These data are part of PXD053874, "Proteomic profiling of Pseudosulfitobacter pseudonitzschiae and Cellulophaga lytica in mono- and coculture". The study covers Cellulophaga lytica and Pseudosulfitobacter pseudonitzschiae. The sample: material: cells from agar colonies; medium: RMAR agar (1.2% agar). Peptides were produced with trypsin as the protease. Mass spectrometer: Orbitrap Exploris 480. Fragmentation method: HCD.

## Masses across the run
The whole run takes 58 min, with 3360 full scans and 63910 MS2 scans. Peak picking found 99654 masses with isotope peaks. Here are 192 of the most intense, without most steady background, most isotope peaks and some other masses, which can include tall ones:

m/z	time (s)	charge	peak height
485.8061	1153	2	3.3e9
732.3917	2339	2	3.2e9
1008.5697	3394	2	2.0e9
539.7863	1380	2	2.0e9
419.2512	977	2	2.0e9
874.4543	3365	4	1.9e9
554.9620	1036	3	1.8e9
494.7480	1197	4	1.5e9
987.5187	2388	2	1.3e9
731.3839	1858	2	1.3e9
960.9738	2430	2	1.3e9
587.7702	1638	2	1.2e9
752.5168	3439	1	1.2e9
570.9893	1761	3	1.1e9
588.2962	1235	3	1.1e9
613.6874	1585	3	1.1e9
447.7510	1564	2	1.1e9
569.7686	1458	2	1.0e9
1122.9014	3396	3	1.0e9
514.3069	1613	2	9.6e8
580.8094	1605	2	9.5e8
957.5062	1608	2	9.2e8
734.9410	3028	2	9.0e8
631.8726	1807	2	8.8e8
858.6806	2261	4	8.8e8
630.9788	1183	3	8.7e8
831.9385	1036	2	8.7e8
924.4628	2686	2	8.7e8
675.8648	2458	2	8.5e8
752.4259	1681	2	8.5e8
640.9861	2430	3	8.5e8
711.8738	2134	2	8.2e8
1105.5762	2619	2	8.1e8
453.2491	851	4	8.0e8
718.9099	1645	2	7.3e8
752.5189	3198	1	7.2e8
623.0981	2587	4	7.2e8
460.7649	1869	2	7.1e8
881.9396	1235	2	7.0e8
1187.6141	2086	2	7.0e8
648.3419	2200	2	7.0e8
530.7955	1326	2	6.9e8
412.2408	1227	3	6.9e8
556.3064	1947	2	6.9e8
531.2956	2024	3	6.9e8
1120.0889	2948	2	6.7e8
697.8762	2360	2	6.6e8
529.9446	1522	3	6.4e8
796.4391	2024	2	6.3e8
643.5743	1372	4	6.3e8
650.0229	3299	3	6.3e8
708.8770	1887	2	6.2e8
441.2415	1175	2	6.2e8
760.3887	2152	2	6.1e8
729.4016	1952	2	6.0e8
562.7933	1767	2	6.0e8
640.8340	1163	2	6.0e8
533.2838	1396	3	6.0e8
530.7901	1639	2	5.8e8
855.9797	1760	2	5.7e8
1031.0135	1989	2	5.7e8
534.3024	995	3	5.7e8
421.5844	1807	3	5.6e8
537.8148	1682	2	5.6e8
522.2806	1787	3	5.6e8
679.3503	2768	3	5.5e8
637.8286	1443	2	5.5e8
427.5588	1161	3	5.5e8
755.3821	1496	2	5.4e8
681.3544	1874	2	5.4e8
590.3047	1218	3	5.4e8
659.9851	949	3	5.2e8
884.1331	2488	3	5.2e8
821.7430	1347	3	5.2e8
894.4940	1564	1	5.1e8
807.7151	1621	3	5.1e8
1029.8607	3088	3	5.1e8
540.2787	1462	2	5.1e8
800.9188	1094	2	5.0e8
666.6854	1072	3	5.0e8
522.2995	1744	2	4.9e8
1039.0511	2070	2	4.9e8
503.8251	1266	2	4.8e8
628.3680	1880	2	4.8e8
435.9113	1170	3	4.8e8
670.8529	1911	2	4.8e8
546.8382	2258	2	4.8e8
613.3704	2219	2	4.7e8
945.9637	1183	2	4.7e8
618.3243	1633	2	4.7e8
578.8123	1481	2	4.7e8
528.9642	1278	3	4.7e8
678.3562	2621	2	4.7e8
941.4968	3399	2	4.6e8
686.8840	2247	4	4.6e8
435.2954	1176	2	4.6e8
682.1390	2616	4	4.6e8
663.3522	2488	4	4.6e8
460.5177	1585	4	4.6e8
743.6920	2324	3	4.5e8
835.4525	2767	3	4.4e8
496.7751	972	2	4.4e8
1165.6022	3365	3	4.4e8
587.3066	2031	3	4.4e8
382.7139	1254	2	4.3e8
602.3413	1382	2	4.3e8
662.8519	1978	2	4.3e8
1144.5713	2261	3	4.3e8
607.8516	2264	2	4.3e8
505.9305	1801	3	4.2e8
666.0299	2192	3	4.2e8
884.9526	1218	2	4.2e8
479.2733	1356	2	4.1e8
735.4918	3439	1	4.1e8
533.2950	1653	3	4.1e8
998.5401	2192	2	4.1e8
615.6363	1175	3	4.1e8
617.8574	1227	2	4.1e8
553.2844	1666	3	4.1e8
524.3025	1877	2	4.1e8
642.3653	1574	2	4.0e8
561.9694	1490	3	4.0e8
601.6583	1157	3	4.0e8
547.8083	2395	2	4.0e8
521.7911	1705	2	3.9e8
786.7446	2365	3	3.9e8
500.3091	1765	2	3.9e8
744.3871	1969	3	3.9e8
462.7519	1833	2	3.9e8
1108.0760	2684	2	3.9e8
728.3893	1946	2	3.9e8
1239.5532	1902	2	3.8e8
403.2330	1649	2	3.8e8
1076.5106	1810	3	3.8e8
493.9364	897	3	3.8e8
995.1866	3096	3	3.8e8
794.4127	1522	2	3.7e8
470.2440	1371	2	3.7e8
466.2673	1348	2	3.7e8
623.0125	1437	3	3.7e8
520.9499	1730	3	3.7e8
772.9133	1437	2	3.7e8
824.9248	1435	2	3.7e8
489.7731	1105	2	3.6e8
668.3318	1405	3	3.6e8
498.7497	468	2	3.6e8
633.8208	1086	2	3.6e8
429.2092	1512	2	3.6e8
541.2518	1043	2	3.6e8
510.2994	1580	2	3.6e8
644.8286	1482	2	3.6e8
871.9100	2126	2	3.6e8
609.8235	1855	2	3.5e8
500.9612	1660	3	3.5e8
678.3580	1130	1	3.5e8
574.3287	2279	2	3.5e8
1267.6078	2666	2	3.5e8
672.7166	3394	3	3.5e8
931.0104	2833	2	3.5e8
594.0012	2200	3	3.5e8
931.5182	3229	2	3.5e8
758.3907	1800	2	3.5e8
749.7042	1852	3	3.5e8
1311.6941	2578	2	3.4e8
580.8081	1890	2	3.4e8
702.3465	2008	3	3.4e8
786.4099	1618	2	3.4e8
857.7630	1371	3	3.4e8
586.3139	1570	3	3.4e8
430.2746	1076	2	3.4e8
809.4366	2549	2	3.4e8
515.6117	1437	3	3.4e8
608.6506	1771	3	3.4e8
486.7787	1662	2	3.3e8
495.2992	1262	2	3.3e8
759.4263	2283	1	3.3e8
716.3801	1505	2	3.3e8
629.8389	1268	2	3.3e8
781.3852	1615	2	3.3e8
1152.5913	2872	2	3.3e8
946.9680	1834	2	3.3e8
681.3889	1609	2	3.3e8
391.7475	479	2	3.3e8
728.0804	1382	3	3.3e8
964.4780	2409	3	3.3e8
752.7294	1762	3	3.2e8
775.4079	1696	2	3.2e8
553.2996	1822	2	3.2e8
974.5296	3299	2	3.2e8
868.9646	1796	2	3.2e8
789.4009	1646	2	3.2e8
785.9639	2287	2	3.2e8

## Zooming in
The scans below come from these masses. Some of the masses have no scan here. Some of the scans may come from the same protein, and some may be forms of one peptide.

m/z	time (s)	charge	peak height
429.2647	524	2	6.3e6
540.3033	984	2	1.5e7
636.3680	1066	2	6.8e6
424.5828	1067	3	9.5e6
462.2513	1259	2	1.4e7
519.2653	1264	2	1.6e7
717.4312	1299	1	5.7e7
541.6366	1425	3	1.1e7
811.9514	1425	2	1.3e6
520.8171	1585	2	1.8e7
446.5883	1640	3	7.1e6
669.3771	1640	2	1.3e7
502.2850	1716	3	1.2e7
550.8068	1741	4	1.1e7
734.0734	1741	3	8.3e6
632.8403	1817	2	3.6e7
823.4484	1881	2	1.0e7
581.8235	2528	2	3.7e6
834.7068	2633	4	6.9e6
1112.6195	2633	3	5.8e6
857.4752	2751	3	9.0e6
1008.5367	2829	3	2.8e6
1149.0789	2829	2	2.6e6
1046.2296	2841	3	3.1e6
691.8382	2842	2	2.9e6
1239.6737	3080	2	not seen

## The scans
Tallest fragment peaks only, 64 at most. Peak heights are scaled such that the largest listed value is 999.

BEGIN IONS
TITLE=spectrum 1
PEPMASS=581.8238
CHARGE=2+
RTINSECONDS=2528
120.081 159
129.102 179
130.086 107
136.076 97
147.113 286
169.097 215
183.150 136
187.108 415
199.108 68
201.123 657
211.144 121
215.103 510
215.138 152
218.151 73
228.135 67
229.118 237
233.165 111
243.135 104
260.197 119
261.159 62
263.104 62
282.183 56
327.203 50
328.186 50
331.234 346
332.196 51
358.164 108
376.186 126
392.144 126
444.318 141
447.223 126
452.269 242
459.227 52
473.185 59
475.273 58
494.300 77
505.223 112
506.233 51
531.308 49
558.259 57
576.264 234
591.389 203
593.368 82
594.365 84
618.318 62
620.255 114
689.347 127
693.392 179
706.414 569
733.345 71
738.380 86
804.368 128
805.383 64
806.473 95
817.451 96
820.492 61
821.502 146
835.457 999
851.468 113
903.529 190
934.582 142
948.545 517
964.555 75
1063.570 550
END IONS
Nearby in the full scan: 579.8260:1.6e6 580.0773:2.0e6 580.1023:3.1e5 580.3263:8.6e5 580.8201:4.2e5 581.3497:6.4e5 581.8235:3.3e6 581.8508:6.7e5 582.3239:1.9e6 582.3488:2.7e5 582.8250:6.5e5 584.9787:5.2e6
Top hit: VDIEDFIAIK
Probability correct: 99%
Source protein: DNA topoisomerase (ATP-hydrolyzing) (Celly_2984, F0RCR9)
Peak assignments:
835.457	y7
201.123	int. DI-CO
706.414	y6
1063.570	y9
948.545	y8
215.103	b2
187.108	a2
331.234	y3
147.113	y1
229.118	int. DI
591.389	y5
129.102	y1-H2O
120.081	imm(F)
215.138	int. IE-CO
444.318	y4
447.223	int. DFIA
376.186	int. DFI
392.144	int. EDF
260.197	y2
233.165	int. FI-CO
358.164	int. DIE
130.086	y1-NH3
243.135	int. IE
817.451	y7-H2O
261.159	int. FI
263.104	int. DF
473.185	int. DIED
332.196	int. FIA
328.186	b3

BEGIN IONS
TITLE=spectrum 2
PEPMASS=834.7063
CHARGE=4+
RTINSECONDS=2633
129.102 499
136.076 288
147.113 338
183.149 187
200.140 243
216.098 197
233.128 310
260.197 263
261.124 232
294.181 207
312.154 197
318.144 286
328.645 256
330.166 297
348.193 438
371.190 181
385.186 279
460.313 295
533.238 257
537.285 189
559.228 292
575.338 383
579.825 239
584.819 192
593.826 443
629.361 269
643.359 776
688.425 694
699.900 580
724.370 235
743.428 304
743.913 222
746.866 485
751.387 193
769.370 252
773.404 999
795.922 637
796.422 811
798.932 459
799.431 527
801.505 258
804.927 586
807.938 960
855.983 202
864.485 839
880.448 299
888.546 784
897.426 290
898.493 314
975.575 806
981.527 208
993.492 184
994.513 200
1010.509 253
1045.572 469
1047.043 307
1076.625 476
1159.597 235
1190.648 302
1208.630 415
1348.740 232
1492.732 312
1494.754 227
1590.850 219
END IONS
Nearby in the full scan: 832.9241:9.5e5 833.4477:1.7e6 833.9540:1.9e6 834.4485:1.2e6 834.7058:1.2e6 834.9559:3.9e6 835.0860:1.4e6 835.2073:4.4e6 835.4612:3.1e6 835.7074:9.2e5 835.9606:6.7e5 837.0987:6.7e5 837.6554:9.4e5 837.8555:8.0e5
Top hit: AKISQSDKNTLVISEIPYGTNTSSLIDSILK
Probability correct: 99%
Source protein: DNA topoisomerase (ATP-hydrolyzing) (Celly_2984, F0RCR9)
Peak assignments:
807.938	b15^2+
864.485	b16^2+
796.422	y15-NH3^2+
975.575	y9
888.546	y8
643.359	b12^2+
688.425	y6
795.922	y15-H2O^2+
804.927	y15^2+
699.900	b13^2+
799.431	b15-NH3^2+
129.102	y1-H2O
1076.625	y10
798.932	b15-H2O^2+
593.826	b11^2+
575.338	y5
147.113	y1
233.128	int. PY-CO
743.428	b14^2+
1190.648	y11
330.166	int. ISE
460.313	y4
136.076	imm(Y)
318.144	int. PYG
260.197	y2
801.505	y7
533.238	int. PYGTN
200.140	b2
261.124	int. PY
1348.740	y13
1494.754	y14-NH3
1590.850	y15-H2O
855.983	b16-NH3^2+
312.154	int. ISE-H2O
216.098	int. SQ
584.819	b11-H2O^2+
537.285	b10^2+

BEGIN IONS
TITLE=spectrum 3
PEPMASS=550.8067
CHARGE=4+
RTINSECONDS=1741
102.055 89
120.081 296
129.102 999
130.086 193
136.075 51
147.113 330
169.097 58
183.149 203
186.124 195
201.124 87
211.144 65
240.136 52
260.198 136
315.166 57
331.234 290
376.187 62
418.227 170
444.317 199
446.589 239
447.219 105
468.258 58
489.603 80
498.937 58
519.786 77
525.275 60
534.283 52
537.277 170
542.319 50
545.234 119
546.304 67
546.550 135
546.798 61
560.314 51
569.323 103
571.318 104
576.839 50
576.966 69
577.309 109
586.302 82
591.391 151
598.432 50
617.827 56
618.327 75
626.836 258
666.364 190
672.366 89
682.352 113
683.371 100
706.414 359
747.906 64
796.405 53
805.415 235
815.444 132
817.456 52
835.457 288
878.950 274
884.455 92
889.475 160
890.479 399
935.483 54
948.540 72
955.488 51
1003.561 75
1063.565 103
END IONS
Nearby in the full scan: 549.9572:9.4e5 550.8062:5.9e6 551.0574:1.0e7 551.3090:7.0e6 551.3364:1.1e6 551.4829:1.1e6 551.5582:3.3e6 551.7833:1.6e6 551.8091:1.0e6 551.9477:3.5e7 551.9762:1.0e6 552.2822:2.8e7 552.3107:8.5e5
Against scan 1, the neutral mass is about 1037.56 Da heavier. The peaks in common include that scan's y2, y3, y4, y5, y6, y7, y8 and y9.
Top hit: GKEQKPNQKVDIEDFIAIK
Probability correct: 99%
Source protein: DNA topoisomerase (ATP-hydrolyzing) (Celly_2984, F0RCR9)
Peak assignments:
129.102	y1-H2O
706.414	y6
147.113	y1
120.081	imm(F)
331.234	y3
835.457	y7
878.950	b15^2+
626.836	b11^2+
805.415	b14^2+
444.317	y4
186.124	b2
130.086	y1-NH3
537.277	b14^3+
418.227	y7^2+
591.391	y5
260.198	y2
546.550	prec-NH3^4+
815.444	y14^2+
682.352	int. PNQKVD
571.318	b5
569.323	b10^2+
1063.565	y9
683.371	b12^2+
672.366	y17^3+
102.055	imm(E)
586.302	b15^3+
519.786	b9^2+
618.327	b11-NH3^2+
948.540	y8
546.304	prec-H2O^4+
747.906	b13^2+
376.187	int. DFI
546.798	prec-NH3^4+ isotope
498.937	b13^3+
169.097	b2-NH3
468.258	int. QKPN
315.166	b3
617.827	b11-H2O^2+
935.483	b16^2+
796.405	b14-H2O^2+
817.456	y7-H2O
560.314	b10-H2O^2+

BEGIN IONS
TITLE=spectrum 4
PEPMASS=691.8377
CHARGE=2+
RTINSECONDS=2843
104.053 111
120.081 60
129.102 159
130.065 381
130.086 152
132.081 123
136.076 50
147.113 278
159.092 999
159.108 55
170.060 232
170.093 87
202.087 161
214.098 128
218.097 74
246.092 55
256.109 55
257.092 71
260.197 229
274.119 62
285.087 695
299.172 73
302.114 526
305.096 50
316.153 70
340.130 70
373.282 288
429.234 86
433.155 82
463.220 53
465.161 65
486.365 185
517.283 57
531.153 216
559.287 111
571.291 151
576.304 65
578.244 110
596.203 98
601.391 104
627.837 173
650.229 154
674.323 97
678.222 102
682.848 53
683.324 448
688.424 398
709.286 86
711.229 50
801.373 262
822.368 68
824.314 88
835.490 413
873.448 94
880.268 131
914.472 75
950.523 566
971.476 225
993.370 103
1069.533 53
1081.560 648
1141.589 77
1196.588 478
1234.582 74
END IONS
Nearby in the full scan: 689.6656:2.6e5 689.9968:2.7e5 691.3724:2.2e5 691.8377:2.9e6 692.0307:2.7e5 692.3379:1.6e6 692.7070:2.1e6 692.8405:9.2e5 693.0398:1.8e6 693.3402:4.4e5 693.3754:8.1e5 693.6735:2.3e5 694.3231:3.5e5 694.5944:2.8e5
Top hit: WDMDFSDILIK
Probability correct: 99%
Source protein: DNA topoisomerase (ATP-hydrolyzing) (Celly_2984, F0RCR9)
Peak assignments:
159.092	imm(W)
1081.560	y9
950.523	y8
302.114	b2
1196.588	y10
683.324	prec-NH3^2+
835.490	y7
688.424	y6
373.282	y3
147.113	y1
260.197	y2
486.365	y4
129.102	y1-H2O
130.086	y1-NH3
104.053	imm(M)
601.391	y5
429.234	int. SDIL
433.155	b3
316.153	int. SDI
465.161	int. DFSD
274.119	a2
120.081	imm(F)
463.220	int. FSDI

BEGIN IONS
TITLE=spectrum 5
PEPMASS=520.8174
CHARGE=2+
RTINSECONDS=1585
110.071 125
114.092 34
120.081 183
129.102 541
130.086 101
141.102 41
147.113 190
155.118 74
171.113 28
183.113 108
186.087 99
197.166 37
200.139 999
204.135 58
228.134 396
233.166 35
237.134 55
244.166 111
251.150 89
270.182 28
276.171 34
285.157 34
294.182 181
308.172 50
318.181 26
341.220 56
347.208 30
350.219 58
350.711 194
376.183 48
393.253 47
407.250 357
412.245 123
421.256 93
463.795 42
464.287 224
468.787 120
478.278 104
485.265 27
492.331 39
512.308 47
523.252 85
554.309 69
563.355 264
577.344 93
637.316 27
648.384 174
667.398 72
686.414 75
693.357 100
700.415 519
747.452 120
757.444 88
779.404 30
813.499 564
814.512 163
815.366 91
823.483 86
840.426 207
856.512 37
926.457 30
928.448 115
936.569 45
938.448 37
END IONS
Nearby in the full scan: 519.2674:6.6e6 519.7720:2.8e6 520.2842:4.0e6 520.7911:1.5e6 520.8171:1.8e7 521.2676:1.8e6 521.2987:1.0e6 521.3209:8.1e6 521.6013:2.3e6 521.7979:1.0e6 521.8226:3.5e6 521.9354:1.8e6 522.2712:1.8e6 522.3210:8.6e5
Top hit: NIIHVAVFK
Probability correct: 99%
Source protein: DNA topoisomerase (ATP-hydrolyzing) (Celly_2984, F0RCR9)
Peak assignments:
200.139	a2
813.499	y7
129.102	y1-H2O
700.415	y6
228.134	b2
407.250	y7^2+
563.355	y5
464.287	y4
350.711	y6^2+
147.113	y1
120.081	imm(F)
294.182	y2
648.384	b6
110.071	imm(H)
747.452	b7
478.278	b4
130.086	y1-NH3
421.256	int. IHVA
577.344	b5
251.150	int. IH
350.219	int. IHV
341.220	b3
237.134	int. HV
308.172	int. HVA
512.308	prec-NH3^2+
393.253	y3
463.795	y8^2+
276.171	y2-H2O
270.182	int. VAV
171.113	int. VA
318.181	int. AVF

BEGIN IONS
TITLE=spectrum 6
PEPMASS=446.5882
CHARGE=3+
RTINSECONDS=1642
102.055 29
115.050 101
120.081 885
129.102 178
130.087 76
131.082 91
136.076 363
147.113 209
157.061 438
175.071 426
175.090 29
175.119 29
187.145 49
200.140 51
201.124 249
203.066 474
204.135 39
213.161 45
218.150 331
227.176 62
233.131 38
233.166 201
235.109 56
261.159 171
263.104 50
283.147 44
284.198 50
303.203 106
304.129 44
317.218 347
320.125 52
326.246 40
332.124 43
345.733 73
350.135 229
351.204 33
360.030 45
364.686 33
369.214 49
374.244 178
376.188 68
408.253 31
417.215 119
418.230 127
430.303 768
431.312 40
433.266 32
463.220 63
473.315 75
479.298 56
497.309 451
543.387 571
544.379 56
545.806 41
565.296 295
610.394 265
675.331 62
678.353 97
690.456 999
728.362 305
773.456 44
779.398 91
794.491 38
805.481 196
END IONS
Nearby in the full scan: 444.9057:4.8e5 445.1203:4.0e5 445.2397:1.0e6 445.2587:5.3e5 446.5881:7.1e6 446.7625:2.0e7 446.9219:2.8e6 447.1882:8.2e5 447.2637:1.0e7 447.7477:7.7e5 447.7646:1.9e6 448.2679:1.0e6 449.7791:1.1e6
Top hit: KPISAIYFDGVK
Probability correct: 99%
Source protein: DNA topoisomerase (ATP-hydrolyzing) (Celly_2984, F0RCR9)
Peak assignments:
120.081	imm(F)
497.309	b5
136.076	imm(Y)
728.362	y6
565.296	y5
610.394	b6
147.113	y1
129.102	y1-H2O
418.230	y4
303.203	y3
130.087	y1-NH3
479.298	b5-H2O
320.125	int. FDG
369.214	int. PISA
773.456	b7
364.686	y6^2+
Likely also present: SDFIIVAK (2+), giving b2 203.066, y2 218.150, y3 317.218, b3 350.135, y4 430.303, b4 463.220, y5 543.387, y6 690.456, y7 805.481

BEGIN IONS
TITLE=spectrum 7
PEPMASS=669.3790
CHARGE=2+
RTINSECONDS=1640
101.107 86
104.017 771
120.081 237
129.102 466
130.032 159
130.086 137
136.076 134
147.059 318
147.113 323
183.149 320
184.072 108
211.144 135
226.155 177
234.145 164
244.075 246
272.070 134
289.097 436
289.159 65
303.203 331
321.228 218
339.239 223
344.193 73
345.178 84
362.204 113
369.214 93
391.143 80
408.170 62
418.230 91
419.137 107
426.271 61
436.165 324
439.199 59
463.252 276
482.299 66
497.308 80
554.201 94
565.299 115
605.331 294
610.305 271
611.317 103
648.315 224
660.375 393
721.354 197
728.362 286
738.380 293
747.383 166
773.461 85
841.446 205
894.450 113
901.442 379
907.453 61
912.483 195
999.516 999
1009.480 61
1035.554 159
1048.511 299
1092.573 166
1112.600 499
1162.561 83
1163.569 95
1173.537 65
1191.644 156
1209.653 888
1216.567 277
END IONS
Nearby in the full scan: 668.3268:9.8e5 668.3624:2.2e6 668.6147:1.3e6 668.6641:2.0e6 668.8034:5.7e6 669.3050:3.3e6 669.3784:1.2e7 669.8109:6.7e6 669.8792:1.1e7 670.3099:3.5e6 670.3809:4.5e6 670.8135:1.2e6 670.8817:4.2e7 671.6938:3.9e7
Same neutral mass as scan 6, at another charge and at about the same time. Recurring here: that scan's b5, b7, y1, y3, y4, y5 and y6.
Top hit: KPISAIYFDGVK
Probability correct: 99%
Source protein: DNA topoisomerase (ATP-hydrolyzing) (Celly_2984, F0RCR9)
Peak assignments:
999.516	y9
1209.653	y11
1112.600	y10
129.102	y1-H2O
660.375	prec-H2O^2+
303.203	y3
147.113	y1
183.149	int. PI-CO
605.331	y11^2+
728.362	y6
120.081	imm(F)
339.239	b3
321.228	b3-H2O
841.446	y7
912.483	y8
226.155	b2
1092.573	b10
1035.554	b9
1191.644	b11
130.086	y1-NH3
211.144	int. PI
136.076	imm(Y)
565.299	y5
369.214	int. PISA
418.230	y4
101.107	a1
773.461	b7
497.308	b5
482.299	int. PISAI
426.271	b4

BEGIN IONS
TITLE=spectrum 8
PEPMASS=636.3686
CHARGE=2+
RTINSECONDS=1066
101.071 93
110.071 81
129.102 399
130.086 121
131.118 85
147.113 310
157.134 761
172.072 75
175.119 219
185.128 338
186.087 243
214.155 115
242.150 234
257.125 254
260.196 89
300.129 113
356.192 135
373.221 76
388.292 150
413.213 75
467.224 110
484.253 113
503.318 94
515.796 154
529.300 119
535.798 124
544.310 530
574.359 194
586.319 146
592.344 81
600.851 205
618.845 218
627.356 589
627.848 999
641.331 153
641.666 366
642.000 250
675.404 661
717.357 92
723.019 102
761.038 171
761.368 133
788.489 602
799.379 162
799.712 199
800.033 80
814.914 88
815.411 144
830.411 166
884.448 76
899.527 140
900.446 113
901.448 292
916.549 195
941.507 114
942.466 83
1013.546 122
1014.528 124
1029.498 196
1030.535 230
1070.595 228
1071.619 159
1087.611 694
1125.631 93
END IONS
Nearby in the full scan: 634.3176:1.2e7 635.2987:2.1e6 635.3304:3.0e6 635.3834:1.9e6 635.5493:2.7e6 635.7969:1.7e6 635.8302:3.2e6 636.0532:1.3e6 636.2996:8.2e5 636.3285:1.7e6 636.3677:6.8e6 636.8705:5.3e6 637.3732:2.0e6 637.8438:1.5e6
Top hit: ALGNQLTADKIK
Probability correct: 99%
Source protein: DNA topoisomerase (ATP-hydrolyzing) (Celly_2984, F0RCR9)
Peak assignments:
157.134	a2
1087.611	y10
675.404	y6
788.489	y7
544.310	y10^2+
129.102	y1-H2O
185.128	b2
147.113	y1
242.150	b3
600.851	y11^2+
916.549	y8
574.359	y5
515.796	y9^2+
388.292	y3
899.527	y8-NH3
356.192	b4
535.798	y10-NH3^2+
130.086	y1-NH3
214.155	a3
484.253	b5
300.129	int. GNQ
467.224	b5-NH3
503.318	y4
101.071	imm(Q)
1125.631	b11
260.196	y2
592.344	y11-NH3^2+
884.448	b9
172.072	int. GN
413.213	int. LGNQ

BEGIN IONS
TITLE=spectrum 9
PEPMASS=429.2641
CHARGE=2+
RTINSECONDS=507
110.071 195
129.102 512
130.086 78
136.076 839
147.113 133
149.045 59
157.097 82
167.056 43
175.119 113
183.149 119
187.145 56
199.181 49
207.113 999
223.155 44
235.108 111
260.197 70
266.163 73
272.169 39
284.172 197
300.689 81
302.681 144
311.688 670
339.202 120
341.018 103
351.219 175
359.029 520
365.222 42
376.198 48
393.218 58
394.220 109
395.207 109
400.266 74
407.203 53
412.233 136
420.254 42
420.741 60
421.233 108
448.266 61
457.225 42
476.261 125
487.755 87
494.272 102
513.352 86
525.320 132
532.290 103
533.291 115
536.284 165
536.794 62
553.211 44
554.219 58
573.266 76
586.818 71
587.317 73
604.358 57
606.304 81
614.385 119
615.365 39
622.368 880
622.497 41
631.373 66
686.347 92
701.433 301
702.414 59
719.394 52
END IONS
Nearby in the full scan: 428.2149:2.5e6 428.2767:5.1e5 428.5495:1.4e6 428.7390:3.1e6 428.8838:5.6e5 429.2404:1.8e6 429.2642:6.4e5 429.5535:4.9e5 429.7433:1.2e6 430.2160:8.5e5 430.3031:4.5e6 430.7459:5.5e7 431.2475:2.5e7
Top hit: GVSTLKPR
Probability correct: 90%
Source protein: DNA topoisomerase (ATP-hydrolyzing) (Celly_2984, F0RCR9)
Peak assignments:
129.102	a2
701.433	y6
351.219	y6^2+
175.119	y1
513.352	y4
157.097	b2
400.266	y3
420.254	prec-H2O^2+
272.169	y2

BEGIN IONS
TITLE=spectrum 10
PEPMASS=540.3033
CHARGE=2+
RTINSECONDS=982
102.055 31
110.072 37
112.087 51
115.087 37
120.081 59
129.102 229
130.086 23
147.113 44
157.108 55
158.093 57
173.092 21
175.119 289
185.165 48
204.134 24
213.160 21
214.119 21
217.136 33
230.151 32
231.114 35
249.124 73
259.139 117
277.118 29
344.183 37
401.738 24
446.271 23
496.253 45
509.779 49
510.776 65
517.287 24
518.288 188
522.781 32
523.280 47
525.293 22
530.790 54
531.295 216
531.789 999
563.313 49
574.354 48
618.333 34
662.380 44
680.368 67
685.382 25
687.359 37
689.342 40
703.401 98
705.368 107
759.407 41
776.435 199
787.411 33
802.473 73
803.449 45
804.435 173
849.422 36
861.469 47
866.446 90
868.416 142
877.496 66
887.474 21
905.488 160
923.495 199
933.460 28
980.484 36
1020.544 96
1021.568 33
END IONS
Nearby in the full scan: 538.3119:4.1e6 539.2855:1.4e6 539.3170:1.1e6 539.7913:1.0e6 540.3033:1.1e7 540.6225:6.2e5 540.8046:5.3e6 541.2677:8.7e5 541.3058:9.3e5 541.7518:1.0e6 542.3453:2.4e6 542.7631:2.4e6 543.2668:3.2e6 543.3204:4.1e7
Top hit: RFNVTSVTR
Probability correct: 99%
Source protein: DNA topoisomerase (ATP-hydrolyzing) (Celly_2984, F0RCR9)
Peak assignments:
531.789	prec-NH3^2+
175.119	y1
531.295	prec-H2O^2+
776.435	y7
923.495	y8
804.435	b7
905.488	b8
259.139	y2-NH3
705.368	b6
120.081	imm(F)
158.093	y1-NH3
157.108	y1-H2O
112.087	imm(R-NH3)
563.313	y5
662.380	y6
759.407	y7-NH3
687.359	b6-H2O
344.183	b6-H2O^2+
618.333	b5
787.411	b7-NH3
517.287	b4
887.474	b8-H2O
214.119	int. NV

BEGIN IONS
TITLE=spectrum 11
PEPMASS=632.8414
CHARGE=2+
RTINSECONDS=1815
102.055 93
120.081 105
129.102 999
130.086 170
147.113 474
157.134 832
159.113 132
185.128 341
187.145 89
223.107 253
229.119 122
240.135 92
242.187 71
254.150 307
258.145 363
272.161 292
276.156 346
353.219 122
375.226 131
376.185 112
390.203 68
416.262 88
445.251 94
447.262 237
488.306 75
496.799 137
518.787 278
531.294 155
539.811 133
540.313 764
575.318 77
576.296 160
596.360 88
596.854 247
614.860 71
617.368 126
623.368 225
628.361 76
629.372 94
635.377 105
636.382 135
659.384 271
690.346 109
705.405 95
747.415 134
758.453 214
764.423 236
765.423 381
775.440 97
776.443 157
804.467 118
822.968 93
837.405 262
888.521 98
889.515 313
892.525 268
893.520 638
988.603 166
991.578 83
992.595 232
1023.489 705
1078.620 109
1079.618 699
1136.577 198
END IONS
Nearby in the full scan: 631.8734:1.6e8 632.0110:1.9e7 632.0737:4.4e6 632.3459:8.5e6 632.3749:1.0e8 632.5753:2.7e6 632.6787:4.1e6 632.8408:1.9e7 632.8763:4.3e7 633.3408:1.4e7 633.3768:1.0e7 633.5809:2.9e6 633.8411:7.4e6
Top hit: KIWFDDVVSR
Probability correct: 90%
Could also be: LDFMVKDALGR (5%)
More than one peptide fits the precursor and some of the fragments.
Source protein: DNA topoisomerase (ATP-hydrolyzing) (Celly_2984, F0RCR9)
Peak assignments for the leading candidate:
1023.489	y8
837.405	y7
1136.577	y9
690.346	y6
120.081	imm(F)
575.318	y5
242.187	b2
Likely also present: ALSVKEFLVEK (2+), giving y1 147.113, b2 185.128, b3 272.161, y2 276.156, y3 375.226, y5 635.377, y6 764.423, b7 775.440, b8 888.521, y9 1078.620

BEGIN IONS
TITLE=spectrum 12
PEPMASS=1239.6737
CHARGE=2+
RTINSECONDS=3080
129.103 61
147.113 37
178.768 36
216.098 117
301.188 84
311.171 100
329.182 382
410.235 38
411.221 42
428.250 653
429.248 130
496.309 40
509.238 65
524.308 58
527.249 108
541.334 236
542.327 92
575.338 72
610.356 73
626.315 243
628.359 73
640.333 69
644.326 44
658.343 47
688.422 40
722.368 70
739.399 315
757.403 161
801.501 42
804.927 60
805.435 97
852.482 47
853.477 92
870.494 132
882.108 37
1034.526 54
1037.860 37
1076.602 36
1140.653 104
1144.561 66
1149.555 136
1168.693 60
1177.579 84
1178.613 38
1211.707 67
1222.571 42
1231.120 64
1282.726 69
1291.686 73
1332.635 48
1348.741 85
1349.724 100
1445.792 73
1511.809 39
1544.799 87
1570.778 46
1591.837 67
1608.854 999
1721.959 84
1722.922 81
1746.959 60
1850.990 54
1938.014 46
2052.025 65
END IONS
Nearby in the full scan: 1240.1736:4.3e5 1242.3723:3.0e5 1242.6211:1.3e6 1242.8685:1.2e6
Compared with scan 2, this peptide measures about 857.46 Da lighter. The peaks in common include scan 2's y1, y5, y6, y7, y10, y13 and y15^2+.
Top hit: NTLVISEIPYGTNTSSLIDSILK
Probability correct: 99%
Source protein: DNA topoisomerase (ATP-hydrolyzing) (Celly_2984, F0RCR9)
Peak assignments:
1608.854	y15
428.250	b4
329.182	b3
739.399	b7-H2O
541.334	b5
757.403	b7
870.494	b8
216.098	b2
311.171	b3-H2O
805.435	y15^2+ isotope
853.477	b8-NH3
1348.741	y13
301.188	a3
1721.959	y16
1291.686	y12
610.356	b6-H2O
628.359	b6
575.338	y5
1591.837	y15-NH3
129.103	y1-H2O
804.927	y15^2+
524.308	b5-NH3
1850.990	y17
852.482	b8-H2O
1938.014	y18
411.221	b4-NH3
801.501	y7
688.422	y6
1511.809	y14
410.235	b4-H2O
147.113	y1
1076.602	y10

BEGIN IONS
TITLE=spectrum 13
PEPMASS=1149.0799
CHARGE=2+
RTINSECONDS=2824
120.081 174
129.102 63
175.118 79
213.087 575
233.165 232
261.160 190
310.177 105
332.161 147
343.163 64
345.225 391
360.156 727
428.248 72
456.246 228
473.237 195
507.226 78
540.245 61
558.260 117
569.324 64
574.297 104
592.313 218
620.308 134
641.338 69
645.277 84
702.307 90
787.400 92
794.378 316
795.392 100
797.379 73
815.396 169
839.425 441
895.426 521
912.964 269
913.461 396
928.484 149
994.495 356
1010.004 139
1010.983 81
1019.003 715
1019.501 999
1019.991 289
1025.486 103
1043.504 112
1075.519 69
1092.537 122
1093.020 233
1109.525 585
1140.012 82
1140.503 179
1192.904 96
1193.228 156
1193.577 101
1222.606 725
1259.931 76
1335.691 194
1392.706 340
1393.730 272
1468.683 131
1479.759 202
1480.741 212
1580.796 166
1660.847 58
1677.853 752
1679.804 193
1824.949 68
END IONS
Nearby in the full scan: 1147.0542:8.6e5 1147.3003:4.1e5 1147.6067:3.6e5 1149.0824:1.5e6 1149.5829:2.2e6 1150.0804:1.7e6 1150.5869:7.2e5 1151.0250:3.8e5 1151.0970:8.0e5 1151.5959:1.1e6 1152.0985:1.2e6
Top hit: LFPDFPTSGIIDVTGYNDGLR
Probability correct: 99%
Source protein: DNA topoisomerase (ATP-hydrolyzing) (Celly_2984, F0RCR9)
Peak assignments:
1019.501	y19^2+ isotope
1677.853	y16
360.156	int. FPD
1222.606	y11
1019.003	y19^2+
1109.525	y10
213.087	int. PD
895.426	y8
839.425	y16^2+
913.461	y17^2+ isotope
345.225	y3
994.495	y9
1392.706	y13
794.378	y7
912.964	y17^2+
233.165	a2
456.246	int. PTSGI
592.313	a5
1479.759	y14
473.237	b4
1335.691	y12
261.160	b2
120.081	imm(F)
1580.796	y15
1010.004	y19-H2O^2+
620.308	b5
1092.537	y20^2+
558.260	int. PDFPT
574.297	y5
175.118	y1
507.226	int. FPDF
343.163	int. PTSG

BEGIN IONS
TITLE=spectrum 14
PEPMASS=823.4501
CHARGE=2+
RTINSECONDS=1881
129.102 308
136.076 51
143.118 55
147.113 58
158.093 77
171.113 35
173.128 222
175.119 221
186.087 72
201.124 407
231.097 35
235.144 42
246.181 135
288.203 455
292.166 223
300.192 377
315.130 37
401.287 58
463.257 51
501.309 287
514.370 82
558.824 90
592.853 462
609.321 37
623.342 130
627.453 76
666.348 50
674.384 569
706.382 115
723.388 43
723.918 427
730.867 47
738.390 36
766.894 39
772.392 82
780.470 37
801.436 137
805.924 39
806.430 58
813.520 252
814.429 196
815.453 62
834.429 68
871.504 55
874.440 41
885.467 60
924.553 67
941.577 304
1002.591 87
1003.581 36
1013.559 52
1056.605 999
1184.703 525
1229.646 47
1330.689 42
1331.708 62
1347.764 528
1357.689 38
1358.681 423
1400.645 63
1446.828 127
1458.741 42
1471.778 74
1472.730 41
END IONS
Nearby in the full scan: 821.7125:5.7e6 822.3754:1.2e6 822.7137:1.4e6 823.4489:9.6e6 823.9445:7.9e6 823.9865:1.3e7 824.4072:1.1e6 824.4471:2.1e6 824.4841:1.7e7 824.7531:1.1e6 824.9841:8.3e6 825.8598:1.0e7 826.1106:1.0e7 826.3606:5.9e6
Top hit: AVTEEDITRLTEIR
Probability correct: 75%
Source protein: DNA topoisomerase (ATP-hydrolyzing) (Celly_2984, F0RCR9), if the peptide is right
Peak assignments:
288.203	y2
1358.681	b12
501.309	y8^2+
175.119	y1
814.429	prec-H2O^2+
623.342	y10^2+
558.824	y9^2+
158.093	y1-NH3
1471.778	b13
871.504	y7-NH3
143.118	a2
1229.646	b11
1330.689	a12
1458.741	y12-NH3
1357.689	y11-NH3
738.390	y12^2+
171.113	b2
Likely also present: SIVYKDQGEILLLR (2+), giving b2 201.124, b3 300.192, y3 401.287, b4 463.257, y4 514.370, y5 627.453, b6 706.382, y7 813.520, y8 941.577, y9 1056.605, y10 1184.703, y11 1347.764, y12 1446.828

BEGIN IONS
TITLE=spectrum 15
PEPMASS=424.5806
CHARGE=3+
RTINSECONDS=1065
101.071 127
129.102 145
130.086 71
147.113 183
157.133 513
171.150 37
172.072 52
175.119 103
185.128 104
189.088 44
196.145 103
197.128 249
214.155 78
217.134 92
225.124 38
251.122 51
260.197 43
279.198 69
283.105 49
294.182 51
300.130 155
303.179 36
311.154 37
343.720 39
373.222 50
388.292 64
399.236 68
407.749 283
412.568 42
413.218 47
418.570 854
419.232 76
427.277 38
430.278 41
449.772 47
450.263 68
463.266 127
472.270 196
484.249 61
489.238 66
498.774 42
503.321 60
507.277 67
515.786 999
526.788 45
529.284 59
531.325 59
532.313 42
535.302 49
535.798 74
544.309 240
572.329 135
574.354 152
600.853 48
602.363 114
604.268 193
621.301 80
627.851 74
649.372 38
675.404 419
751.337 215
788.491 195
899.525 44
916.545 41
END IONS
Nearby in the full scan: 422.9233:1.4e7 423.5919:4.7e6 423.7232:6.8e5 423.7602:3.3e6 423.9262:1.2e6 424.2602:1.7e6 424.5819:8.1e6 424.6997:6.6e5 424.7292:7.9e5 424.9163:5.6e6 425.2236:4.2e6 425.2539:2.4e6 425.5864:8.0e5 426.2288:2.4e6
Same neutral mass as scan 8, at another charge and at about the same time. Recurring here: that scan's y3, y4, y5, y6, y7, y8, y10^2+ and y11^2+.
Top hit: ALGNQLTADKIK
Probability correct: 90%
Source protein: DNA topoisomerase (ATP-hydrolyzing) (Celly_2984, F0RCR9)
Peak assignments:
157.133	a2
675.404	y6
544.309	y10^2+
788.491	y7
147.113	y1
300.130	int. GNQ
574.354	y5
129.102	y1-H2O
101.071	imm(Q)
185.128	b2
214.155	a3
535.798	y10-NH3^2+
130.086	y1-NH3
450.263	y8-NH3^2+
388.292	y3
484.249	b5
503.321	y4
172.072	int. GN
535.302	y10-H2O^2+
600.853	y11^2+
413.218	int. LGNQ
449.772	y8-H2O^2+
899.525	y8-NH3
260.197	y2
916.545	y8

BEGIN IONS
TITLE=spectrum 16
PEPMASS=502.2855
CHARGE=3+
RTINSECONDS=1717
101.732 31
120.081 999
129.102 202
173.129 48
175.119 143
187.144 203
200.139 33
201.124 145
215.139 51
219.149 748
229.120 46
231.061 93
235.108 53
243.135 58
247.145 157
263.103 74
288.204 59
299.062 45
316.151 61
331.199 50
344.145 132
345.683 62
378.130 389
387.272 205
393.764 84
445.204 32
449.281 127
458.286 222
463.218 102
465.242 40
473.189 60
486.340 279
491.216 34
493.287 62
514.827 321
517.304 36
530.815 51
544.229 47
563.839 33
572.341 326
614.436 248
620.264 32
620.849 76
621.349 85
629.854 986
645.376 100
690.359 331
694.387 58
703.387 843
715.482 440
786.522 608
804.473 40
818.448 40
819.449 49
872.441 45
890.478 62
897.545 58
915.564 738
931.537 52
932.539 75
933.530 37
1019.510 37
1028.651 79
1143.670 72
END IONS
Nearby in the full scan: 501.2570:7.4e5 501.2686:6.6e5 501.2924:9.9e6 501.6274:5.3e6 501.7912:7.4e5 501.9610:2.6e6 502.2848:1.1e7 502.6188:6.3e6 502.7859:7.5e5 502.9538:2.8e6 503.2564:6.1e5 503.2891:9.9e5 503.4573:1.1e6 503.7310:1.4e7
Top hit: VFDDIEATKVVIR
Probability correct: 99%
Source protein: DNA topoisomerase (ATP-hydrolyzing) (Celly_2984, F0RCR9)
Peak assignments:
120.081	imm(F)
629.854	y11^2+
703.387	y12^2+
219.149	a2
915.564	y8
786.522	y7
715.482	y6
378.130	int. FDD
572.341	y10^2+
514.827	y9^2+
486.340	y4
614.436	y5
458.286	y8^2+
387.272	y3
247.145	b2
201.124	int. DI-CO
175.119	y1
344.145	int. DDI
449.281	y8-H2O^2+
231.061	int. DD
621.349	y11-H2O^2+ isotope
393.764	y7^2+
1028.651	y9
620.849	y11-H2O^2+
263.103	int. FD
1143.670	y10
473.189	int. DDIE
288.204	y2
243.135	int. IE
694.387	y12-H2O^2+
897.545	y8-H2O
235.108	int. FD-CO
215.139	int. IE-CO
229.120	int. DI
1019.510	b9
491.216	int. FDDI

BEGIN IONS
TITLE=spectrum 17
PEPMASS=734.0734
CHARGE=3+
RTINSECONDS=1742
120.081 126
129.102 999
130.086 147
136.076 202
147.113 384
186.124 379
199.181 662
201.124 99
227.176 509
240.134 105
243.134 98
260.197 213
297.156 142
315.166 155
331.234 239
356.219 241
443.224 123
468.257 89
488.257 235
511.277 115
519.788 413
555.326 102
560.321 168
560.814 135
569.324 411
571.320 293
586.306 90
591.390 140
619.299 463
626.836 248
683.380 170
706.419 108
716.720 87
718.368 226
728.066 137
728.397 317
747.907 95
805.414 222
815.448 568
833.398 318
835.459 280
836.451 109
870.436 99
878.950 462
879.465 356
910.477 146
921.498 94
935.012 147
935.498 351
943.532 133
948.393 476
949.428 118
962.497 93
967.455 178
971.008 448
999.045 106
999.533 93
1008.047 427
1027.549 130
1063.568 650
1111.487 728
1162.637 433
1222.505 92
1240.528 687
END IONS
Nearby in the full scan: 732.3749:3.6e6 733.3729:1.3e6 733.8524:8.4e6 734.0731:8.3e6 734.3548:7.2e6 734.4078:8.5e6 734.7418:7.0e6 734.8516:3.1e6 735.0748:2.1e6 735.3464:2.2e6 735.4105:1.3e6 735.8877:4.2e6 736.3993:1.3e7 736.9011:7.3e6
The same neutral mass as scan 3, at another charge and at about the same time. The peaks in common include scan 3's y1, y2, y3, y5, y6, y7, y9 and y14^2+.
Top hit: GKEQKPNQKVDIEDFIAIK
Probability correct: 99%
Source protein: DNA topoisomerase (ATP-hydrolyzing) (Celly_2984, F0RCR9)
Peak assignments:
129.102	y1-H2O
1063.568	y9
815.448	y14^2+
878.950	b15^2+
971.008	b17^2+
1162.637	y10
1008.047	y17^2+
519.788	b9^2+
569.324	b10^2+
147.113	y1
186.124	b2
935.498	b16^2+
728.397	prec-NH3^3+
571.320	b5
835.459	y7
626.836	b11^2+
331.234	y3
805.414	b14^2+
260.197	y2
683.380	b12^2+
560.321	b10-H2O^2+
315.166	b3
130.086	y1-NH3
935.012	y16-NH3^2+
910.477	b8
297.156	b3-H2O
591.390	y5
728.066	prec-H2O^3+
560.814	b10-NH3^2+
943.532	y16^2+
1027.549	b18^2+
120.081	imm(F)
443.224	b4
511.277	b9-NH3^2+
706.419	y6
999.045	y17-H2O^2+
870.436	b15-NH3^2+
243.134	int. IE
747.907	b13^2+
962.497	b17-NH3^2+
999.533	y17-NH3^2+
468.257	int. QKPN
Likely also present: LLEYDDVMNAQR (2+), giving b2 227.176, b3 356.219, y4 488.257, y5 619.299, y6 718.368, y7 833.398, y9 1111.487, y10 1240.528

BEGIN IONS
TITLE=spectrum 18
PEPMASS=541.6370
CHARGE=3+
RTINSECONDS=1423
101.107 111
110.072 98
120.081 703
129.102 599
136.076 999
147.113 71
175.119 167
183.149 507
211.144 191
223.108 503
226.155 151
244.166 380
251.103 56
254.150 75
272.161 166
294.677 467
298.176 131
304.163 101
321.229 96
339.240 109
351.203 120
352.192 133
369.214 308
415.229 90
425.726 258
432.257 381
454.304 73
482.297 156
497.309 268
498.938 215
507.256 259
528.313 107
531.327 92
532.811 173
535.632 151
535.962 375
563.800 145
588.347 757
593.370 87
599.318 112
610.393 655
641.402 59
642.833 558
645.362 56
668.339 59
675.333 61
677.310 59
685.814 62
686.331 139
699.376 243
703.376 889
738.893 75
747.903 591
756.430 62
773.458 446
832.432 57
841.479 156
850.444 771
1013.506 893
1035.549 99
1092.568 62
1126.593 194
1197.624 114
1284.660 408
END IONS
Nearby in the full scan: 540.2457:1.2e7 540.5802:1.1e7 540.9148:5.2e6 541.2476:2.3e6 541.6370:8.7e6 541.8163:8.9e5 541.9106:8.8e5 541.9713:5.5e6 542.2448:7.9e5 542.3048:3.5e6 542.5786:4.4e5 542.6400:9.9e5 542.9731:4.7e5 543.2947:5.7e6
Compared with scan 7, this peptide measures about 285.15 Da heavier. Shared peaks include that scan's b2, b3, b5, b7, b9 and b10. Shifted by that mass: scan 7's y1 to 432.257 (y3 here), y3 to 588.347 (y5 here), y4 to 703.376 (y6 here), y5 to 850.444 (y7 here), y6 to 1013.506 (y8 here).
Top hit: KPISAIYFDGVKER
Probability correct: 99%
Source protein: DNA topoisomerase (ATP-hydrolyzing) (Celly_2984, F0RCR9)
Peak assignments:
136.076	imm(Y)
1013.506	y8
703.376	y6
850.444	y7
588.347	y5
120.081	imm(F)
610.393	b6
747.903	y13^2+
642.833	y11^2+
183.149	int. PI-CO
294.677	y5^2+
773.458	b7
1284.660	y11
432.257	y3
535.962	prec-NH3^3+
369.214	int. PISA
497.309	b5
507.256	y8^2+
425.726	y7^2+
699.376	y12^2+
498.938	y13^3+
1126.593	y9
211.144	int. PI
175.119	y1
272.161	int. ISA
482.297	int. PISAI
226.155	b2
535.632	prec-H2O^3+
563.800	y9^2+
352.192	y6^2+
298.176	int. PIS
1197.624	y10
599.318	y10^2+
101.107	a1
339.240	b3
304.163	y2
1035.549	b9
321.229	b3-H2O
531.327	y4
415.229	y3-NH3
593.370	b6-NH3
254.150	int. ISA-H2O
738.893	y13-H2O^2+
756.430	b7-NH3
1092.568	b10
832.432	y7-H2O
645.362	int. PISAIY

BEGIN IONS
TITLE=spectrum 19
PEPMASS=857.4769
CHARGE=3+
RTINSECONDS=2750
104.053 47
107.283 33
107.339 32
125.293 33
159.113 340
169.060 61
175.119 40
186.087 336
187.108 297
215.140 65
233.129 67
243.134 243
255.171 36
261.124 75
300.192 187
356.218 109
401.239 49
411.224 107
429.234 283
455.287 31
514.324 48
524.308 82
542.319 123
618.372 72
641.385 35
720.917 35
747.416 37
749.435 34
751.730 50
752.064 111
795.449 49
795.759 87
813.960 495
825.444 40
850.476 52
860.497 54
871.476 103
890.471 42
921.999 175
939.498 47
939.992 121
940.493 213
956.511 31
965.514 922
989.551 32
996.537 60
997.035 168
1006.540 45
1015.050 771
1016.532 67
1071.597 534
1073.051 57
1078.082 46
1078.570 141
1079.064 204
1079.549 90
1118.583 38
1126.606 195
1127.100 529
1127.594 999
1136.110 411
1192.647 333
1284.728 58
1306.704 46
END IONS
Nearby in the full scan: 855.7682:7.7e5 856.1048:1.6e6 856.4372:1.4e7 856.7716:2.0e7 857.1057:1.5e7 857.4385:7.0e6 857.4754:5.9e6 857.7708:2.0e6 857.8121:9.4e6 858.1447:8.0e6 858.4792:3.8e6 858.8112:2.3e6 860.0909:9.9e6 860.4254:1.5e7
Top hit: SVLELVSTDWRPVVELEFAKPR
Probability correct: 99%
Source protein: DNA topoisomerase (ATP-hydrolyzing) (Celly_2984, F0RCR9)
Peak assignments:
1127.594	y19-NH3^2+
965.514	y16^2+
1015.050	y17^2+
1071.597	y18^2+
1127.100	y19-H2O^2+
813.960	y13^2+
1136.110	y19^2+
159.113	a2
1192.647	y20^2+
187.108	b2
429.234	b4
243.134	int. LE
300.192	b3
921.999	y15^2+
542.319	b5
356.218	int. LEL
411.224	b4-H2O
871.476	y14^2+
524.308	b5-H2O
618.372	y5
215.140	int. LE-CO
1284.728	y11
860.497	y7
401.239	a4
514.324	a5
1006.540	y17-NH3^2+
175.119	y1
747.416	y6
641.385	b6
720.917	y12^2+
989.551	y8
455.287	int. VLEL
956.511	y16-H2O^2+

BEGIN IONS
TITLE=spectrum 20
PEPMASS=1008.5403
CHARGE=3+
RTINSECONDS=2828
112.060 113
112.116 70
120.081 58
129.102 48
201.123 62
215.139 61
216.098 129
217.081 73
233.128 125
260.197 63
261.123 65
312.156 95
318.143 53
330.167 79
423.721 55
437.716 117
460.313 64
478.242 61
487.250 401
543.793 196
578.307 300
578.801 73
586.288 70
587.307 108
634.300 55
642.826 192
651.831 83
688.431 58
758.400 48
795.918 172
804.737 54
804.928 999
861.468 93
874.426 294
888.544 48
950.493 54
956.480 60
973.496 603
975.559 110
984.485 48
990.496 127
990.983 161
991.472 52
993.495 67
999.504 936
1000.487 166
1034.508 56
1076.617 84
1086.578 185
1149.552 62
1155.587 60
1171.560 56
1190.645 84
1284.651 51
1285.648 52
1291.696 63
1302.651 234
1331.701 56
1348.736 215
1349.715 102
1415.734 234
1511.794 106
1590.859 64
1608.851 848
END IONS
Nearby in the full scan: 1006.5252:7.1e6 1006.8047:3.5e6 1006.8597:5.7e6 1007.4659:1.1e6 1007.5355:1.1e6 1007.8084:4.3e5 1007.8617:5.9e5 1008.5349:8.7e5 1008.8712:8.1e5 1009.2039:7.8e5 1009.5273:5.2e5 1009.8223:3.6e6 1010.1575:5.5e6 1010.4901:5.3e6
Relative to scan 2, this peptide measures about 312.20 Da lighter. Recurring here: that scan's y2, y4, y6, y8, y10, y13 and y15^2+. Moved by the same mass, divided by the ion's charge: that scan's b11^2+ to 437.716 (b8^2+ here), b12^2+ to 487.250 (b9^2+ here), b13^2+ to 543.793 (b10^2+ here), b15^2+ to 651.831 (b12^2+ here).
Top hit: SQSDKNTLVISEIPYGTNTSSLIDSILK
Probability correct: 90%
Source protein: DNA topoisomerase (ATP-hydrolyzing) (Celly_2984, F0RCR9)
Peak assignments:
804.928	y15^2+
1608.851	y15
973.496	b9
487.250	b9^2+
578.307	b11-H2O^2+
874.426	b8
1415.734	b13
1302.651	b12
1348.736	y13
543.793	b10^2+
642.826	b12-H2O^2+
1086.578	b10
795.918	y15-H2O^2+
216.098	b2
233.128	int. PY-CO
437.716	b8^2+
587.307	b11^2+
1511.794	y14
312.156	int. ISE-H2O
861.468	y16^2+
1076.617	y10
651.831	b12^2+
330.167	int. ISE
217.081	int. SE
578.801	b11-NH3^2+
261.123	int. PY
460.313	y4
260.197	y2
1291.696	y12
201.123	int. IS
478.242	b9-H2O^2+
215.139	int. TL
1155.587	b11-H2O
688.431	y6
1331.701	y13-NH3
318.143	int. PYG
1285.648	b12-H2O isotope
1284.651	b12-H2O
129.102	y1-H2O
888.544	y8

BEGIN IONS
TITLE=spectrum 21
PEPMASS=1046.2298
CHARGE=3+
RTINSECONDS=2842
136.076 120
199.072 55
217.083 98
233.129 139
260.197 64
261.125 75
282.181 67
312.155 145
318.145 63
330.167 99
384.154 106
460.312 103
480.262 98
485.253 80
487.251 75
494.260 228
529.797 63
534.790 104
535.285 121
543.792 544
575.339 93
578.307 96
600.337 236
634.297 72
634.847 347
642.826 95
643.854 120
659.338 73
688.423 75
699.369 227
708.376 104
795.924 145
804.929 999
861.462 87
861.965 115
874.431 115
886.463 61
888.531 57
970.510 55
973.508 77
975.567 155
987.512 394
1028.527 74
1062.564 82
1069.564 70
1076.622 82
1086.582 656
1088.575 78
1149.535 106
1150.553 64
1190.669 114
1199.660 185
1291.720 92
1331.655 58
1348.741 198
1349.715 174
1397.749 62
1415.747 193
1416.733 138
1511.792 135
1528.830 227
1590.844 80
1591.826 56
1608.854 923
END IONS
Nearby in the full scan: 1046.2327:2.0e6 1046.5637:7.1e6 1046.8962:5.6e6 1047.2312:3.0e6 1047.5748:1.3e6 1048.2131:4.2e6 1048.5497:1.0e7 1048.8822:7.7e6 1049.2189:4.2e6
Against scan 20, the neutral mass is about 113.07 Da heavier. Shared peaks include scan 20's y8, y10, y12, y13, y14, y15, y15^2+ and y16^2+. Moved by the same mass, divided by the ion's charge: scan 20's b8 to 987.512 (b9 here), b8^2+ to 494.260 (b9^2+ here), b9 to 1086.582 (b10 here), b9^2+ to 543.792 (b10^2+ here), b10 to 1199.660 (b11 here).
Top hit: ISQSDKNTLVISEIPYGTNTSSLIDSILK
Probability correct: 99%
Source protein: DNA topoisomerase (ATP-hydrolyzing) (Celly_2984, F0RCR9)
Peak assignments:
804.929	y15^2+
1608.854	y15
1086.582	b10
543.792	b10^2+
987.512	b9
634.847	b12-H2O^2+
600.337	b11^2+
494.260	b9^2+
699.369	b13-H2O^2+
1528.830	b14
1348.741	y13
1415.747	b13
1199.660	b11
975.567	y9
312.155	b3-NH3
795.924	y15-H2O^2+
233.129	int. PY-CO
1511.792	y14
535.285	b10-NH3^2+
643.854	b12^2+
136.076	imm(Y)
861.965	y16^2+ isotope
874.431	b8
1190.669	y11
708.376	b13^2+
534.790	b10-H2O^2+
460.312	y4
330.167	b6^2+
217.083	int. SE
575.339	y5
1291.720	y12
861.462	y16^2+
1076.622	y10
1590.844	y15-H2O
485.253	b9-H2O^2+
688.423	y6
261.125	int. PY
659.338	b6
1069.564	b10-NH3
260.197	y2
318.145	int. PYG
1397.749	b13-H2O
886.463	b16-NH3^2+
888.531	y8
1591.826	y15-NH3
199.072	int. SE-H2O

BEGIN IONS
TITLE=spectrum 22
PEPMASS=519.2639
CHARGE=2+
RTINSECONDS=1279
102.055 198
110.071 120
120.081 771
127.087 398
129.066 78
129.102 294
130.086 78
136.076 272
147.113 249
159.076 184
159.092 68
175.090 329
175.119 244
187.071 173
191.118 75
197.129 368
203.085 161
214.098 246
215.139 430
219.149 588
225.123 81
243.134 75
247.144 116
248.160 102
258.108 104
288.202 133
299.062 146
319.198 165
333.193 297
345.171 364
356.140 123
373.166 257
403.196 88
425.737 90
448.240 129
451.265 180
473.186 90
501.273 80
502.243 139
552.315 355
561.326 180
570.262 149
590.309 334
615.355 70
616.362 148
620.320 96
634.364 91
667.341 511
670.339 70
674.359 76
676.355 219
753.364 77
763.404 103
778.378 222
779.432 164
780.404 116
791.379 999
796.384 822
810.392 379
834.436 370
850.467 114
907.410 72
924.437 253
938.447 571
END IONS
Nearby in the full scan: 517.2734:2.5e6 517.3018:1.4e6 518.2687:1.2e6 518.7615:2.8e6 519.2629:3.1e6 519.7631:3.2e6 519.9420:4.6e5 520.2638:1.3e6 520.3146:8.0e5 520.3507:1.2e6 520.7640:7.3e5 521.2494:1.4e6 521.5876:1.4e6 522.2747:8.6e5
Relative to scan 16, the neutral mass is about 467.32 Da lighter. Shared peaks include that scan's b2. Shifted by that mass: scan 16's y5 to 147.113 (y1 here), y6 to 248.160 (y2 here), y7 to 319.198 (y3 here), y8 to 448.240 (y4 here), y9 to 561.326 (y5 here).
Top hit: VFDDIEATK
Probability correct: 99%
Source protein: DNA topoisomerase (ATP-hydrolyzing) (Celly_2984, F0RCR9)
Peak assignments:
791.379	y7
120.081	imm(F)
219.149	a2
938.447	y8
129.102	y1-H2O
147.113	y1
676.355	y6
102.055	imm(E)
561.326	y5
319.198	y3
448.240	y4
247.144	b2
248.160	y2
473.186	int. DDIE
130.086	y1-NH3

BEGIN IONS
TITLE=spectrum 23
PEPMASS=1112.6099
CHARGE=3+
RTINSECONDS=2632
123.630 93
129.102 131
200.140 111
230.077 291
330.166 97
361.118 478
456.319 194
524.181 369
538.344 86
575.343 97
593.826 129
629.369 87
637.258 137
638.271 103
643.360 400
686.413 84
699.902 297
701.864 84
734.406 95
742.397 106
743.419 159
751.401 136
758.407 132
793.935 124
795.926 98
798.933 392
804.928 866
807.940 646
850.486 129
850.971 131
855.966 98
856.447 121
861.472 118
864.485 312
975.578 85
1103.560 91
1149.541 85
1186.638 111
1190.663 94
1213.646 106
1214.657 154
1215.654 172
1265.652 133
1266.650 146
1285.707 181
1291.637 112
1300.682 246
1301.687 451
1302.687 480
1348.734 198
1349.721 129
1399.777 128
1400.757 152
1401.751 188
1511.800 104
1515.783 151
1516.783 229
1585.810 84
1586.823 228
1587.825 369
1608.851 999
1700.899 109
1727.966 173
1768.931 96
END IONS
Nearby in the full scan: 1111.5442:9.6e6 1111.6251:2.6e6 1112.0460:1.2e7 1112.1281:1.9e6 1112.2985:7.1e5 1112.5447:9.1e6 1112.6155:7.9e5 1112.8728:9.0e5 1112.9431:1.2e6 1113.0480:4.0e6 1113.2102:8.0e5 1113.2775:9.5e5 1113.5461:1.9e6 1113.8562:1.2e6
The same neutral mass as scan 2, at another charge and at about the same time. Shared peaks include scan 2's b14^2+, b15^2+, b16^2+, y5, y9, y11, y13 and y15^2+.
Top hit: AKISQSDKNTLVISEIPYGTNTSSLIDSILK
Probability correct: 90%
Source protein: DNA topoisomerase (ATP-hydrolyzing) (Celly_2984, F0RCR9)
Peak assignments:
1608.851	y15
804.928	y15^2+
807.940	b15^2+
643.360	b12^2+
798.933	b15-H2O^2+
864.485	b16^2+
699.902	b13^2+
1348.734	y13
1285.707	b12
1727.966	b16
743.419	b14^2+
129.102	y1-H2O
593.826	b11^2+
861.472	y16^2+
1186.638	b11
200.140	b2
1511.800	y14
795.926	y15-H2O^2+
855.966	b16-NH3^2+
330.166	int. ISE
575.343	y5
734.406	b14-H2O^2+
1190.663	y11
975.578	y9
Likely also present: DNMYIADVSTPAQMFHILR (2+), giving b2 230.077, b3 361.118, b4 524.181, y4 538.344, y10 1213.646, y11 1300.682, y14 1585.810

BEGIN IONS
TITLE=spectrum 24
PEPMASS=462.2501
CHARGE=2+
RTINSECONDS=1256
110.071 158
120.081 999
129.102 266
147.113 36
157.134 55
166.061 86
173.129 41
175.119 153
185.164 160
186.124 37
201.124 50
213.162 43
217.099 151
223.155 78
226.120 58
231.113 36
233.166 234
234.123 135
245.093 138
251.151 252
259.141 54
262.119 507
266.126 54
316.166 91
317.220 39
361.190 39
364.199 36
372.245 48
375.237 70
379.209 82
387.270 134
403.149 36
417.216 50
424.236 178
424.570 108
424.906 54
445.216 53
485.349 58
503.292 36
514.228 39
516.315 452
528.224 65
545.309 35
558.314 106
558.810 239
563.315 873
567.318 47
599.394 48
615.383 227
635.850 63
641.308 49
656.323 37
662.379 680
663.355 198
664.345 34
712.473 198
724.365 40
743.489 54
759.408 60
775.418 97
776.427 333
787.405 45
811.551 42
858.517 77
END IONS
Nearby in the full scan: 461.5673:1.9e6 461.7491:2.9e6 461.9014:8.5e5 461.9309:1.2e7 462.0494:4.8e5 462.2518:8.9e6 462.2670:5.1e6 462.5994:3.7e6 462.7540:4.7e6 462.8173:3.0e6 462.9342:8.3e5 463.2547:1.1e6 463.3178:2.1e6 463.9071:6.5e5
Relative to scan 10, this peptide measures about 156.11 Da lighter. The peaks in common include that scan's y1, y5, y6 and y7. Moved by the same mass: scan 10's b4 to 361.190 (b3 here).
Top hit: FNVTSVTR
Probability correct: 99%
Source protein: DNA topoisomerase (ATP-hydrolyzing) (Celly_2984, F0RCR9)
Peak assignments:
120.081	imm(F)
563.315	y5
662.379	y6
262.119	b2
776.427	y7
175.119	y1
245.093	b2-NH3
234.123	a2
375.237	y3
259.141	y2-NH3
201.124	int. VT
173.129	int. VT-CO
361.190	b3
545.309	y5-H2O
Likely also present: LHQFDKVELVR (3+), giving b2 251.151, b3 379.209, y3 387.270, y4 516.315, y5 615.383, b5 641.308

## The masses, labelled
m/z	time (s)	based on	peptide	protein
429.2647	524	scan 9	GVSTLKPR	DNA topoisomerase (ATP-hydrolyzing) (F0RCR9)
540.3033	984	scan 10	RFNVTSVTR	DNA topoisomerase (ATP-hydrolyzing) (F0RCR9)
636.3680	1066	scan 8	ALGNQLTADKIK	DNA topoisomerase (ATP-hydrolyzing) (F0RCR9)
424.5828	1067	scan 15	ALGNQLTADKIK	DNA topoisomerase (ATP-hydrolyzing) (F0RCR9)
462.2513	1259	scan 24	FNVTSVTR	DNA topoisomerase (ATP-hydrolyzing) (F0RCR9)
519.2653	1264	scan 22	VFDDIEATK	DNA topoisomerase (ATP-hydrolyzing) (F0RCR9)
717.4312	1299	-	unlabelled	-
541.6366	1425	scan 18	KPISAIYFDGVKER	DNA topoisomerase (ATP-hydrolyzing) (F0RCR9)
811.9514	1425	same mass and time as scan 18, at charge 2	KPISAIYFDGVKER	DNA topoisomerase (ATP-hydrolyzing) (F0RCR9)
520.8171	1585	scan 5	NIIHVAVFK	DNA topoisomerase (ATP-hydrolyzing) (F0RCR9)
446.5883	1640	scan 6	KPISAIYFDGVK	DNA topoisomerase (ATP-hydrolyzing) (F0RCR9)
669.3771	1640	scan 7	KPISAIYFDGVK	DNA topoisomerase (ATP-hydrolyzing) (F0RCR9)
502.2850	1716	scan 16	VFDDIEATKVVIR	DNA topoisomerase (ATP-hydrolyzing) (F0RCR9)
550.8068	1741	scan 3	GKEQKPNQKVDIEDFIAIK	DNA topoisomerase (ATP-hydrolyzing) (F0RCR9)
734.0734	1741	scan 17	GKEQKPNQKVDIEDFIAIK	DNA topoisomerase (ATP-hydrolyzing) (F0RCR9)
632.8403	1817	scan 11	KIWFDDVVSR	DNA topoisomerase (ATP-hydrolyzing) (F0RCR9)
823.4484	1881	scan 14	AVTEEDITRLTEIR (uncertain)	DNA topoisomerase (ATP-hydrolyzing) (F0RCR9), if the peptide is right
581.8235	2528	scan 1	VDIEDFIAIK	DNA topoisomerase (ATP-hydrolyzing) (F0RCR9)
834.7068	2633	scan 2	AKISQSDKNTLVISEIPYGTNTSSLIDSILK	DNA topoisomerase (ATP-hydrolyzing) (F0RCR9)
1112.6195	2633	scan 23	AKISQSDKNTLVISEIPYGTNTSSLIDSILK	DNA topoisomerase (ATP-hydrolyzing) (F0RCR9)
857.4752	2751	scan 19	SVLELVSTDWRPVVELEFAKPR	DNA topoisomerase (ATP-hydrolyzing) (F0RCR9)
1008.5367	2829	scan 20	SQSDKNTLVISEIPYGTNTSSLIDSILK	DNA topoisomerase (ATP-hydrolyzing) (F0RCR9)
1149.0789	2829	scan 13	LFPDFPTSGIIDVTGYNDGLR	DNA topoisomerase (ATP-hydrolyzing) (F0RCR9)
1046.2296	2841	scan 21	ISQSDKNTLVISEIPYGTNTSSLIDSILK	DNA topoisomerase (ATP-hydrolyzing) (F0RCR9)
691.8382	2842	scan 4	WDMDFSDILIK	DNA topoisomerase (ATP-hydrolyzing) (F0RCR9)
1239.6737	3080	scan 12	NTLVISEIPYGTNTSSLIDSILK	DNA topoisomerase (ATP-hydrolyzing) (F0RCR9)

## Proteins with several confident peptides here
- Scans 1, 2, 3, 4, 5, 6, 7, 8, 9, 10, 11, 12, 13, 15, 16, 17, 18, 19, 20, 21, 22, 23 and 24: 19 peptides of DNA topoisomerase (ATP-hydrolyzing) (Celly_2984, F0RCR9). These scans cover residues 208-228, 236-266, 480-492, 547-555, 579-587, 631-641, 664-681, 734-747, 771-811 and 815-826 of its 879 residues. Scan 14 may belong here too.